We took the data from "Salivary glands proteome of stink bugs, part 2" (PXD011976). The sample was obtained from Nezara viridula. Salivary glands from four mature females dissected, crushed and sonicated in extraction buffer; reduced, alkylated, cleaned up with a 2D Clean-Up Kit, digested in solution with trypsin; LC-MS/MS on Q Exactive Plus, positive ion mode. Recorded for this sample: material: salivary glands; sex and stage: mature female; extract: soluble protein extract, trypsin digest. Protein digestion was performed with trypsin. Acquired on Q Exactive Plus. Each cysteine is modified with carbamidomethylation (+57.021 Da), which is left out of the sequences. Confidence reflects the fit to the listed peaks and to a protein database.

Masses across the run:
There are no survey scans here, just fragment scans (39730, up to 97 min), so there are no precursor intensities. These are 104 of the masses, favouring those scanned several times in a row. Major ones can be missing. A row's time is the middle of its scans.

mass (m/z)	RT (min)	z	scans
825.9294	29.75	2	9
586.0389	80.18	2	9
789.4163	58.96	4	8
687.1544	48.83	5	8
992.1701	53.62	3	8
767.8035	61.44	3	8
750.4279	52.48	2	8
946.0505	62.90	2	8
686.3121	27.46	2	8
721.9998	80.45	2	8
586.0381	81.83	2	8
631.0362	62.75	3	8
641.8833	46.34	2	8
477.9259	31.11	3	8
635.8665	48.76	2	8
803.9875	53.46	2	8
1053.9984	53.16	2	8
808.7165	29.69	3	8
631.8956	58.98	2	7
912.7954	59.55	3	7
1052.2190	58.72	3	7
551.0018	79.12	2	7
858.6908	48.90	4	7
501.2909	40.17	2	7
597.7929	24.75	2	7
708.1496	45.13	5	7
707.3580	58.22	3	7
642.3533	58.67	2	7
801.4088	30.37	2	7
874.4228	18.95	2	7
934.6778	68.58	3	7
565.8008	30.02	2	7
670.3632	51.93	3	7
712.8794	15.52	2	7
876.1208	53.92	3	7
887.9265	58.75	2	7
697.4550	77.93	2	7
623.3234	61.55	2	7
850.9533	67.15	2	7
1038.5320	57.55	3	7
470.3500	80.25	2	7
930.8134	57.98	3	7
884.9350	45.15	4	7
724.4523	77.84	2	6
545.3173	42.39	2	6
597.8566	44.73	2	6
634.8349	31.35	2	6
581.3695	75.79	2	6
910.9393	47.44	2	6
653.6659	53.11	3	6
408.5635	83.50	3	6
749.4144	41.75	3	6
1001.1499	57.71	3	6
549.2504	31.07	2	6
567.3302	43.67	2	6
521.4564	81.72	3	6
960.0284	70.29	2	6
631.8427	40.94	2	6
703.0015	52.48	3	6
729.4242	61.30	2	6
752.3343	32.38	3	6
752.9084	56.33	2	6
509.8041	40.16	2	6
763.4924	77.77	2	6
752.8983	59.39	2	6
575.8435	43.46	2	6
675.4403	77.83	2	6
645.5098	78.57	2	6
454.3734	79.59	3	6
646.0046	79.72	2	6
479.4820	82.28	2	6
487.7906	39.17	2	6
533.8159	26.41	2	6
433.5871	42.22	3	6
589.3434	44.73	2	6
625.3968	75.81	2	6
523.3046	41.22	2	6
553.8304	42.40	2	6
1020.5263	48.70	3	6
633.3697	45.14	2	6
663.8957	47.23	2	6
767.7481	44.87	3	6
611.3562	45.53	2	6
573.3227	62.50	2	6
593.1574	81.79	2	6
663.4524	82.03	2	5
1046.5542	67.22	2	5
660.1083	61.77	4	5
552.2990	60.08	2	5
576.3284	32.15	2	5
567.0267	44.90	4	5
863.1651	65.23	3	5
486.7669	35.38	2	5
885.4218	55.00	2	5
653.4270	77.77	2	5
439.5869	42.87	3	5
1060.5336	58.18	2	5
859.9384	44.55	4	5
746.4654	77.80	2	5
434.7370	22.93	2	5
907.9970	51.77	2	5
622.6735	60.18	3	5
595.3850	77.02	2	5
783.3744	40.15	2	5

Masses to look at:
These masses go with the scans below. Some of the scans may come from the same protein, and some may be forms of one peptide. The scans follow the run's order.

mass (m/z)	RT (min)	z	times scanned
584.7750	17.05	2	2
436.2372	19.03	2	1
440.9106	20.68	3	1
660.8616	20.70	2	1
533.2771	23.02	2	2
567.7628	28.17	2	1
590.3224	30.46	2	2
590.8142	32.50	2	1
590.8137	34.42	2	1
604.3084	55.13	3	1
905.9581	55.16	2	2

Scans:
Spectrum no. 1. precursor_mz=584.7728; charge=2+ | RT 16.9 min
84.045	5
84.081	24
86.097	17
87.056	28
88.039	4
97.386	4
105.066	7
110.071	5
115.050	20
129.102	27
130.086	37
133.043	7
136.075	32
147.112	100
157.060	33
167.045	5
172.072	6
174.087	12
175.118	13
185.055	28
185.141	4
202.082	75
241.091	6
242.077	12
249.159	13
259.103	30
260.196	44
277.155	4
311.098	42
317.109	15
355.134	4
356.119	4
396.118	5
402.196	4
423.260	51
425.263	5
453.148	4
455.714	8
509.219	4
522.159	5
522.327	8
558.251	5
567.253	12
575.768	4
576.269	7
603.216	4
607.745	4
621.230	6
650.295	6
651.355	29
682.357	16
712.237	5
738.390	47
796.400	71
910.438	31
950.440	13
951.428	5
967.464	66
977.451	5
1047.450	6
ID: SNGNGGCVYIK
How sure: confident
Also possible: none
Source protein: Neuropeptide (NEZAVI_LOCUS12222, A0A9P0HKX8)
Peak identities: immonium K-NH3 = 84.081, immonium L/I = 86.097, immonium N = 87.056, internal GG = 115.050, y1-H2O = 129.102, y1-NH3 = 130.086, immonium C(cam) = 133.043, immonium Y = 136.075, y1 = 147.112, internal NG = 172.072, a2 = 174.087, b2-NH3 = 185.055, b2 = 202.082, b3-H2O = 241.091, b3-NH3 = 242.077, internal YI-CO = 249.159, b3 = 259.103, y2 = 260.196, internal YI = 277.155, b4-H2O = 355.134, b4-NH3 = 356.119, y3 = 423.260, y4 = 522.327, precursor-H2O²⁺ = 575.768, y5 = 682.357, y7 = 796.400, y8 = 910.438, y9-NH3 = 950.440, y9 = 967.464

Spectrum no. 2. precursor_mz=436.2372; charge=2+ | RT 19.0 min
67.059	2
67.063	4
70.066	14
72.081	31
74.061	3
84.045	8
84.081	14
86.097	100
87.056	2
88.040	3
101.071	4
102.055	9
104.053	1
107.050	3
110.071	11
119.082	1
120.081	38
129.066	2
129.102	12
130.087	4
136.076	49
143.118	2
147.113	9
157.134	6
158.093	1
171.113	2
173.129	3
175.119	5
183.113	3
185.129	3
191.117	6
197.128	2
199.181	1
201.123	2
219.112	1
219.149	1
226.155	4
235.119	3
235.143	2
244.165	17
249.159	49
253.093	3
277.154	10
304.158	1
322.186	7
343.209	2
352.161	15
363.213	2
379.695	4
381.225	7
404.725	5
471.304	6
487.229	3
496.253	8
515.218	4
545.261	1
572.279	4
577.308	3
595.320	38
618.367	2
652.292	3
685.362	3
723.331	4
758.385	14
ID: LYVDHPK
How sure: confident
Also possible: none
Source protein: Neuropeptide (NEZAVI_LOCUS12222, A0A9P0HKX8)
Peak identities: immonium P = 70.066, immonium V = 72.081, immonium K-NH3 = 84.081, immonium L/I = 86.097, immonium D = 88.040, immonium H = 110.071, y1-H2O = 129.102, y1-NH3 = 130.087, immonium Y = 136.076, y1 = 147.113, y2-H2O = 226.155, internal HP = 235.119, y2 = 244.165, a2 = 249.159, internal DH = 253.093, b2 = 277.154, internal VDH = 352.161, y3-H2O = 363.213, y6²⁺ = 379.695, y3 = 381.225, y4 = 496.253, y5-H2O = 577.308, y5 = 595.320, y6 = 758.385

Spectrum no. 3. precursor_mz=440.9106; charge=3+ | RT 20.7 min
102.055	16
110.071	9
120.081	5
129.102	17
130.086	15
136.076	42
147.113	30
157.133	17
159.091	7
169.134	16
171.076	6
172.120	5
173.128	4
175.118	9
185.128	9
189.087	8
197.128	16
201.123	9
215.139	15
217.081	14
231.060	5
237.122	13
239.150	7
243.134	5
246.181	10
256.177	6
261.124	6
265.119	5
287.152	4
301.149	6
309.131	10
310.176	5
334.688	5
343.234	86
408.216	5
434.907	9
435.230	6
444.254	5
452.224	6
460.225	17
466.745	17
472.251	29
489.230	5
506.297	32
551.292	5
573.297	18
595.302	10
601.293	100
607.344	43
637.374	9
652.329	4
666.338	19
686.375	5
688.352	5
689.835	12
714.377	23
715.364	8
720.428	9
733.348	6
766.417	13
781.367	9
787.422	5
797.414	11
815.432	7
ID: VRSEELTYPVK
How sure: confident
Also possible: none
Source protein: Neuropeptide (NEZAVI_LOCUS12222, A0A9P0HKX8)
Peak identities: immonium E = 102.055, b2-NH3²⁺ = 120.081, y1-H2O = 129.102, y1-NH3 = 130.086, immonium Y = 136.076, y1 = 147.113, internal PV-CO = 169.134, y3²⁺ = 172.120, internal SE-CO = 189.087, internal PV = 197.128, internal LT = 215.139, internal SE = 217.081, internal TY-CO = 237.122, b2-NH3 = 239.150, internal EL = 243.134, y2 = 246.181, b2 = 256.177, internal YP = 261.124, internal TY = 265.119, b5²⁺ = 301.149, y3 = 343.234, b7²⁺ = 408.216, precursor-H2O³⁺ = 434.907, precursor-NH3³⁺ = 435.230, a4 = 444.254, b4 = 472.251, y4 = 506.297, a5 = 573.297, b5 = 601.293, y5 = 607.344, b6 = 714.377, y6 = 720.428, b7-H2O = 797.414, b7 = 815.432

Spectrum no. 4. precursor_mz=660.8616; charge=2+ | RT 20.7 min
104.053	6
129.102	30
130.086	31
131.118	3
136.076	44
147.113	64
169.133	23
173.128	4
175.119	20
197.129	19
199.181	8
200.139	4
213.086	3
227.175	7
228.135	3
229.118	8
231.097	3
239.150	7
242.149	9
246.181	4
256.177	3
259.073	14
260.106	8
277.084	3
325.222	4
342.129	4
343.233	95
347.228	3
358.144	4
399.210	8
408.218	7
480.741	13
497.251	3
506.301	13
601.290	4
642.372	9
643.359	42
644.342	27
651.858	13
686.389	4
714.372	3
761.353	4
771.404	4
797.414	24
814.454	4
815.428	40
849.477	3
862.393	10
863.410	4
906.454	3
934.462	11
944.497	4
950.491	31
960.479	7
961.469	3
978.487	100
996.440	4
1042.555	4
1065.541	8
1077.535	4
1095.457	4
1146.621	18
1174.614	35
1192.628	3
Same neutral mass as scan 3, in a different charge state and at about the same time. The peaks in common include scan 3's b5, b6, b7, b7²⁺, y1, y2, y3 and y4.
ID: VRSEELTYPVK
How sure: confident
Also possible: none
Source protein: Neuropeptide (NEZAVI_LOCUS12222, A0A9P0HKX8)
Peak identities: y1-H2O = 129.102, y1-NH3 = 130.086, immonium Y = 136.076, y1 = 147.113, internal PV-CO = 169.133, internal PV = 197.129, b2-NH3 = 239.150, y2 = 246.181, b2 = 256.177, y3-H2O = 325.222, y3 = 343.233, b7-H2O²⁺ = 399.210, b7²⁺ = 408.218, b8-H2O²⁺ = 480.741, y4 = 506.301, b5 = 601.290, precursor-H2O²⁺ = 651.858, b6 = 714.372, b7-H2O = 797.414, b7 = 815.428, y7 = 849.477, a8 = 950.491, b8-H2O = 960.479, b8-NH3 = 961.469, b8 = 978.487, y9 = 1065.541, a10 = 1146.621, b10 = 1174.614

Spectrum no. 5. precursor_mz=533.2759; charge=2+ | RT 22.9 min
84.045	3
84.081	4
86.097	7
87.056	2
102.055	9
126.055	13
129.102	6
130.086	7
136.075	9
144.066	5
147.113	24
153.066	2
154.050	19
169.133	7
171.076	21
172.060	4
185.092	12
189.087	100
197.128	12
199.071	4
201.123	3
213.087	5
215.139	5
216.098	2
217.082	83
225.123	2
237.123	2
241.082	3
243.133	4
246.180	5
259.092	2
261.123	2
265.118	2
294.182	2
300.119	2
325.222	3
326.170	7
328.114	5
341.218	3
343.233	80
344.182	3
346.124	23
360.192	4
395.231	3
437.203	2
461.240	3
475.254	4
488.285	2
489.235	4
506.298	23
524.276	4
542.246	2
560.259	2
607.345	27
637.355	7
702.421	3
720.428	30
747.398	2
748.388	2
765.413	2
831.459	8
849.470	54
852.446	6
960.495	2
Against scan 4, the neutral mass is about 255.17 Da lighter. The peaks in common include scan 4's y1, y2, y3, y4 and y7. Shifted by that mass: scan 4's b5 to 346.124 (b3 here), b7 to 560.259 (b5 here).
ID: SEELTYPVK
How sure: confident
Also possible: none
Source protein: Neuropeptide (NEZAVI_LOCUS12222, A0A9P0HKX8)
Peak identities: immonium E-H2O = 84.045, immonium K-NH3 = 84.081, immonium L/I = 86.097, immonium E = 102.055, y1-H2O = 129.102, y1-NH3 = 130.086, immonium Y = 136.075, y1 = 147.113, internal PV-CO = 169.133, a2 = 189.087, internal PV = 197.128, b2-H2O = 199.071, internal LT = 215.139, b2 = 217.082, internal EL-H2O = 225.123, internal TY-CO = 237.123, internal EE-H2O = 241.082, internal EL = 243.133, y2 = 246.180, internal EE = 259.092, internal YP = 261.123, internal TY = 265.118, y3-H2O = 325.222, internal ELT-H2O = 326.170, b3-H2O = 328.114, y3 = 343.233, internal ELT = 344.182, b3 = 346.124, internal YPV = 360.192, internal TYPV = 461.240, internal LTYP = 475.254, y4-H2O = 488.285, y4 = 506.298, precursor-H2O²⁺ = 524.276, b5-H2O = 542.246, b5 = 560.259, y5 = 607.345, y6-H2O = 702.421, y6 = 720.428, y7-H2O = 831.459, y7 = 849.470, y8-H2O = 960.495

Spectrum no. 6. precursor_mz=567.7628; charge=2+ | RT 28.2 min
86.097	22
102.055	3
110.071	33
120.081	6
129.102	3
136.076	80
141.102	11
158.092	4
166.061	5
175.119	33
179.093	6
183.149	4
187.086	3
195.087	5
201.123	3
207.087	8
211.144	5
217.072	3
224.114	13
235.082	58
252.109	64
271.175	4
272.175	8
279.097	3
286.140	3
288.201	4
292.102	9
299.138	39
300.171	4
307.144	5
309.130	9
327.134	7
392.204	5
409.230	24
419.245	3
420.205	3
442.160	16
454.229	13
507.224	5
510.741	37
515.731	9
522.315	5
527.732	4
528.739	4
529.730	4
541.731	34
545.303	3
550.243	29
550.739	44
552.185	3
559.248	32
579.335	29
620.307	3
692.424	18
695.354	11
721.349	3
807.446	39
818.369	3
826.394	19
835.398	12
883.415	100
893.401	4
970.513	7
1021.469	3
ID: NHGMEFMIR
How sure: confident
Also possible: none
Source protein: Neuropeptide (NEZAVI_LOCUS12222, A0A9P0HKX8)
Peak identities: immonium L/I = 86.097, immonium E = 102.055, immonium H = 110.071, immonium F = 120.081, y1-NH3 = 158.092, y1 = 175.119, internal HG = 195.087, a2 = 224.114, b2-NH3 = 235.082, b2 = 252.109, y2-NH3 = 271.175, y2 = 288.201, b3-NH3 = 292.102, b3 = 309.130, y3 = 419.245, y8²⁺ = 510.741, b5-NH3 = 552.185, precursor-NH3²⁺ = 559.248, y5 = 695.354, y6 = 826.394, y7 = 883.415
Another precursor seems to contribute: YYDLGLPHR (2+, m/z 567.29): b2 = 327.134, y3 = 409.230, b3 = 442.160, y4 = 522.315, y5 = 579.335, y6 = 692.424, y7 = 807.446, y8 = 970.513

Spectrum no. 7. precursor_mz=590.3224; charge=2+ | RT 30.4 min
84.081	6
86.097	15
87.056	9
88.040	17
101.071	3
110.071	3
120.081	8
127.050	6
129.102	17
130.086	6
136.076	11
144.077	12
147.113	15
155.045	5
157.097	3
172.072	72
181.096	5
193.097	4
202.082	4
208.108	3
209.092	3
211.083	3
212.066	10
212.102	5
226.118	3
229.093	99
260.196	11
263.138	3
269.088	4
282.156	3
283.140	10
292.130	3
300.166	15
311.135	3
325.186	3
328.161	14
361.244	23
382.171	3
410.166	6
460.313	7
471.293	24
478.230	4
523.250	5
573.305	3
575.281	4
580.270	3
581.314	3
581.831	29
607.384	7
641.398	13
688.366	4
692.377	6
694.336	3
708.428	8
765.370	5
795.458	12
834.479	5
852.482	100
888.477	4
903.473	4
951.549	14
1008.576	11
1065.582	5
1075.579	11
ID: NGGVGSTFVTLK
How sure: confident
Also possible: none
Source protein: Neuropeptide (NEZAVI_LOCUS12222, A0A9P0HKX8)
Peak identities: immonium K-NH3 = 84.081, immonium L/I = 86.097, a1 = 87.056, immonium F = 120.081, y1-H2O = 129.102, y1-NH3 = 130.086, a2 = 144.077, y1 = 147.113, b2-NH3 = 155.045, internal GV = 157.097, b2 = 172.072, b3-H2O = 211.083, b3-NH3 = 212.066, b3 = 229.093, y2 = 260.196, a4 = 300.166, b4-NH3 = 311.135, b4 = 328.161, y3 = 361.244, y4 = 460.313, precursor-H2O²⁺ = 581.314, y5 = 607.384, y6 = 708.428, y7 = 795.458, y8-H2O = 834.479, y8 = 852.482, y9 = 951.549, y10 = 1008.576

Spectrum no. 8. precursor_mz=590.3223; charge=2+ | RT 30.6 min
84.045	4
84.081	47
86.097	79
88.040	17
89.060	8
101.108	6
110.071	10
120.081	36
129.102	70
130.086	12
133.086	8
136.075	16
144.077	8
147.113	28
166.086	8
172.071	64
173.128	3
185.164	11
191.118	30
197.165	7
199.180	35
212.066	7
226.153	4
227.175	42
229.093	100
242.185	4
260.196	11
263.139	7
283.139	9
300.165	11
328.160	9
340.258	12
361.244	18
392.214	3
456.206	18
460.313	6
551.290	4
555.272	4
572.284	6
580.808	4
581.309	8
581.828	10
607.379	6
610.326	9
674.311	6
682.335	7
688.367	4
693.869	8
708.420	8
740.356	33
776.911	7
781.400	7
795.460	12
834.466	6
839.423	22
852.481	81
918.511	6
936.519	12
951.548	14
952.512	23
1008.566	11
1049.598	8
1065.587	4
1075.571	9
The same precursor as scan 7 and at about the same time. Recurring here: that scan's y2, y3, y4, y5, y7, y8, y9 and y10.
ID: NGGVGSTFVTLK
How sure: confident
Also possible: none
Source protein: Neuropeptide (NEZAVI_LOCUS12222, A0A9P0HKX8)
Peak identities: immonium K-NH3 = 84.081, immonium L/I = 86.097, immonium K = 101.108, immonium F = 120.081, y1-H2O = 129.102, y1-NH3 = 130.086, a2 = 144.077, y1 = 147.113, b2 = 172.071, b3-NH3 = 212.066, b3 = 229.093, y2-H2O = 242.185, y2 = 260.196, a4 = 300.165, b4 = 328.160, y3 = 361.244, y4 = 460.313, y5 = 607.379, y7 = 795.460, y8-H2O = 834.466, y8 = 852.481, y9 = 951.548, y10 = 1008.566, y11 = 1065.587

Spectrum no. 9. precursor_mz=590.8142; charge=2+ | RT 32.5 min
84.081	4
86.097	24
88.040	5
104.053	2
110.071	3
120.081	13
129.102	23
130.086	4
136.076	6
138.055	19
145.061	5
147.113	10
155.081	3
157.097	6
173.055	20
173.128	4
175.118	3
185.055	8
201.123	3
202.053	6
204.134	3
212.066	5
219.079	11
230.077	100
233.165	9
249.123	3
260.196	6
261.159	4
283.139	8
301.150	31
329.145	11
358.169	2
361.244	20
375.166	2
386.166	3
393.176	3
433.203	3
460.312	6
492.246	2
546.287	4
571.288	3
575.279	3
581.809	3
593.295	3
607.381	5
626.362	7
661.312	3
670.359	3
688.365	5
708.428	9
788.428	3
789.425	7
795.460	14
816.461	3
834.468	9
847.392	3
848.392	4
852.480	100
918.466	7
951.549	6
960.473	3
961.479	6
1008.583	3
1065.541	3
Relative to scan 7, this peptide measures about 0.98 Da heavier. Recurring here: scan 7's y2, y3, y4, y5, y6, y7, y8 and y9. Shifted by that mass: that scan's b2 to 173.055, b3 to 230.077, b4 to 329.145.
ID: N(deam)GGVGSTFVTLK
How sure: confident
Also possible: none
Source protein: Neuropeptide (NEZAVI_LOCUS12222, A0A9P0HKX8)
Peak identities: immonium K-NH3 = 84.081, immonium L/I = 86.097, a1 = 88.040, immonium F = 120.081, y1-H2O = 129.102, y1-NH3 = 130.086, a2 = 145.061, y1 = 147.113, internal GV = 157.097, b2 = 173.055, internal VT-CO = 173.128, internal VT = 201.123, b3-H2O = 212.066, b3 = 230.077, internal TF = 249.123, y2 = 260.196, a4 = 301.150, b4 = 329.145, a5 = 358.169, y3 = 361.244, b5 = 386.166, internal GSTF = 393.176, y4 = 460.312, precursor-H2O²⁺ = 581.809, y5 = 607.381, y6 = 708.428, y7 = 795.460, y8-H2O = 834.468, y8 = 852.480, y9 = 951.549

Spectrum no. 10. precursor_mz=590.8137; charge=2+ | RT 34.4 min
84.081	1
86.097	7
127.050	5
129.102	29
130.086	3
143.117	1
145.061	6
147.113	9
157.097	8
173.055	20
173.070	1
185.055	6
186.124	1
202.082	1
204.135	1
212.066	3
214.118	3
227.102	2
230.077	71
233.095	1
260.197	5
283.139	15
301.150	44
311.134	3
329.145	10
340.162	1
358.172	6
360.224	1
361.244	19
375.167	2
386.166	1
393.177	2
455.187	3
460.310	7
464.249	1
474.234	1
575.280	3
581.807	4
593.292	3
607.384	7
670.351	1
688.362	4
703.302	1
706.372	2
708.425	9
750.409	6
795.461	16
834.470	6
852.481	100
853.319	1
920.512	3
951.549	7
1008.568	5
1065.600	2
The same precursor as scan 9, but 2 min later. Recurring here: that scan's y2, y3, y4, y5, y6, y7, y8 and y9.
ID: N(deam)GGVGSTFVTLK
How sure: confident
Also possible: none
Source protein: Neuropeptide (NEZAVI_LOCUS12222, A0A9P0HKX8)
Peak identities: immonium K-NH3 = 84.081, immonium L/I = 86.097, y1-H2O = 129.102, y1-NH3 = 130.086, a2 = 145.061, y1 = 147.113, internal GV = 157.097, b2 = 173.055, a3 = 202.082, b3-H2O = 212.066, internal GGV = 214.118, b3 = 230.077, y2 = 260.197, a4 = 301.150, b4-H2O = 311.134, b4 = 329.145, a5 = 358.172, y3 = 361.244, b5 = 386.166, internal GSTF = 393.177, b6-H2O = 455.187, y4 = 460.310, precursor-H2O²⁺ = 581.807, y5 = 607.384, b8-H2O = 703.302, y6 = 708.425, y7 = 795.461, y8-H2O = 834.470, y8 = 852.481, y9 = 951.549, y10 = 1008.568, y11 = 1065.600

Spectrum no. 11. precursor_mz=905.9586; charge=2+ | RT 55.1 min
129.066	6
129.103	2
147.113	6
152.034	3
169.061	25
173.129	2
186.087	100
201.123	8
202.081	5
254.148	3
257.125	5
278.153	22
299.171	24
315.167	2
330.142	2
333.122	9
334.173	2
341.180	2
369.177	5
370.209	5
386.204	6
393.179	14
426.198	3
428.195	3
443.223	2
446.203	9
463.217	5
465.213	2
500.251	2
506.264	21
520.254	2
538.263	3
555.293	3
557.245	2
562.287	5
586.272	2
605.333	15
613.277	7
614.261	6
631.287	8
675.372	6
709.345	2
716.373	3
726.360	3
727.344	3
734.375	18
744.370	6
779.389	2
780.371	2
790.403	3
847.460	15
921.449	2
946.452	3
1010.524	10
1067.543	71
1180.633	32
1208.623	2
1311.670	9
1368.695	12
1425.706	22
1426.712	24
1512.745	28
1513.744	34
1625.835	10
ID: GQLSGGMIGYIEVLDMK
How sure: confident
Also possible: none
Source protein: Neuropeptide (NEZAVI_LOCUS12222, A0A9P0HKX8)
Peak identities: y1-H2O = 129.103, y1 = 147.113, b2-NH3 = 169.061, internal LS-CO = 173.129, b2 = 186.087, internal LS = 201.123, internal SGG = 202.081, y2 = 278.153, b3 = 299.171, internal LSGG = 315.167, internal SGGM = 333.122, b4-NH3 = 369.177, b4 = 386.204, y3 = 393.179, b5-NH3 = 426.198, b5 = 443.223, internal GYIE = 463.217, b6 = 500.251, y4 = 506.264, y5 = 605.333, b7-H2O = 613.277, b7-NH3 = 614.261, b7 = 631.287, a8 = 716.373, b8-H2O = 726.360, b8-NH3 = 727.344, y6 = 734.375, b8 = 744.370, y7 = 847.460, b10-H2O = 946.452, y8 = 1010.524, y9 = 1067.543, y10 = 1180.633, y11 = 1311.670, y12 = 1368.695, y13 = 1425.706, y13 isotope = 1426.712, y14 = 1512.745, y14 isotope = 1513.744, y15 = 1625.835

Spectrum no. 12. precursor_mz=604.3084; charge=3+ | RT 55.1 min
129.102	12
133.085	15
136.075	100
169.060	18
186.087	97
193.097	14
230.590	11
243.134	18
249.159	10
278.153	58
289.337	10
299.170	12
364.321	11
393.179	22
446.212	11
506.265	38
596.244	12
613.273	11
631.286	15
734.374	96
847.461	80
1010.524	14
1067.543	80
The same neutral mass as scan 11, in a different charge state and at about the same time. Recurring here: that scan's b7, y2, y3, y4, y6, y7, y8 and y9.
ID: GQLSGGMIGYIEVLDMK
How sure: confident
Also possible: none
Source protein: Neuropeptide (NEZAVI_LOCUS12222, A0A9P0HKX8)
Peak identities: y1-H2O = 129.102, immonium Y = 136.075, b2-NH3 = 169.060, b2 = 186.087, internal IE = 243.134, y2 = 278.153, b3 = 299.170, y3 = 393.179, y4 = 506.265, b7-H2O = 613.273, b7 = 631.286, y6 = 734.374, y7 = 847.461, y8 = 1010.524, y9 = 1067.543

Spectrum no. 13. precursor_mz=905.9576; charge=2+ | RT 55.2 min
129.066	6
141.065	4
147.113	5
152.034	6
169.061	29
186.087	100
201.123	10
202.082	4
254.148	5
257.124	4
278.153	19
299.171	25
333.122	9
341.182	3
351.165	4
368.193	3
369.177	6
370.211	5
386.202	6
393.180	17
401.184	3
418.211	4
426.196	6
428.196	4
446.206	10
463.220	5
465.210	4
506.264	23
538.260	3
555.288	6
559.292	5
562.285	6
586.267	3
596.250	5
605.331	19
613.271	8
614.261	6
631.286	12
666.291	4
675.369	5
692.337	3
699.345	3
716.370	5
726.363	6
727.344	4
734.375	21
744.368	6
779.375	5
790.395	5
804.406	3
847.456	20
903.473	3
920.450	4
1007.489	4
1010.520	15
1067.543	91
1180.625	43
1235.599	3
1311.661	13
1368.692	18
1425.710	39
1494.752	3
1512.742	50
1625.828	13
Same precursor as scan 11 and at about the same time. Recurring here: that scan's y8, y9, y10, y11, y12, y13, y14 and y15.
ID: GQLSGGMIGYIEVLDMK
How sure: confident
Also possible: none
Source protein: Neuropeptide (NEZAVI_LOCUS12222, A0A9P0HKX8)
Peak identities: y1 = 147.113, b2-NH3 = 169.061, b2 = 186.087, internal LS = 201.123, internal SGG = 202.082, y2 = 278.153, b3 = 299.171, internal SGGM = 333.122, b4-H2O = 368.193, b4-NH3 = 369.177, b4 = 386.202, y3 = 393.180, b5-NH3 = 426.196, internal GYIE = 463.220, y4 = 506.264, y5 = 605.331, b7-H2O = 613.271, b7-NH3 = 614.261, b7 = 631.286, y6-H2O = 716.370, b8-H2O = 726.363, b8-NH3 = 727.344, y6 = 734.375, b8 = 744.368, y15-H2O²⁺ = 804.406, y7 = 847.456, y8 = 1010.520, y9 = 1067.543, y10 = 1180.625, y11 = 1311.661, y12 = 1368.692, y13 = 1425.710, y14 = 1512.742, y15 = 1625.828

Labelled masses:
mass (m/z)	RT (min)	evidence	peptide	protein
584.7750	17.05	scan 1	SNGNGGCVYIK	Neuropeptide (A0A9P0HKX8)
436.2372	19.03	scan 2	LYVDHPK	Neuropeptide (A0A9P0HKX8)
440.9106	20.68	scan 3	VRSEELTYPVK	Neuropeptide (A0A9P0HKX8)
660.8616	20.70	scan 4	VRSEELTYPVK	Neuropeptide (A0A9P0HKX8)
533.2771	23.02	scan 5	SEELTYPVK	Neuropeptide (A0A9P0HKX8)
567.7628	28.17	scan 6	NHGMEFMIR	Neuropeptide (A0A9P0HKX8)
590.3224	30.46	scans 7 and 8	NGGVGSTFVTLK	Neuropeptide (A0A9P0HKX8)
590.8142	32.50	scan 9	N(deam)GGVGSTFVTLK	Neuropeptide (A0A9P0HKX8)
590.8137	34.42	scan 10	N(deam)GGVGSTFVTLK	Neuropeptide (A0A9P0HKX8)
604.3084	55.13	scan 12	GQLSGGMIGYIEVLDMK	Neuropeptide (A0A9P0HKX8)
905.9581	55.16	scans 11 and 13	GQLSGGMIGYIEVLDMK	Neuropeptide (A0A9P0HKX8)

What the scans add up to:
- Scans 1, 2, 3, 4, 5, 6, 7, 8, 9, 10, 11, 12 and 13: 7 peptides of Neuropeptide (NEZAVI_LOCUS12222, A0A9P0HKX8). These scans cover residues 50-56, 64-114 and 120-128 of its 132 residues.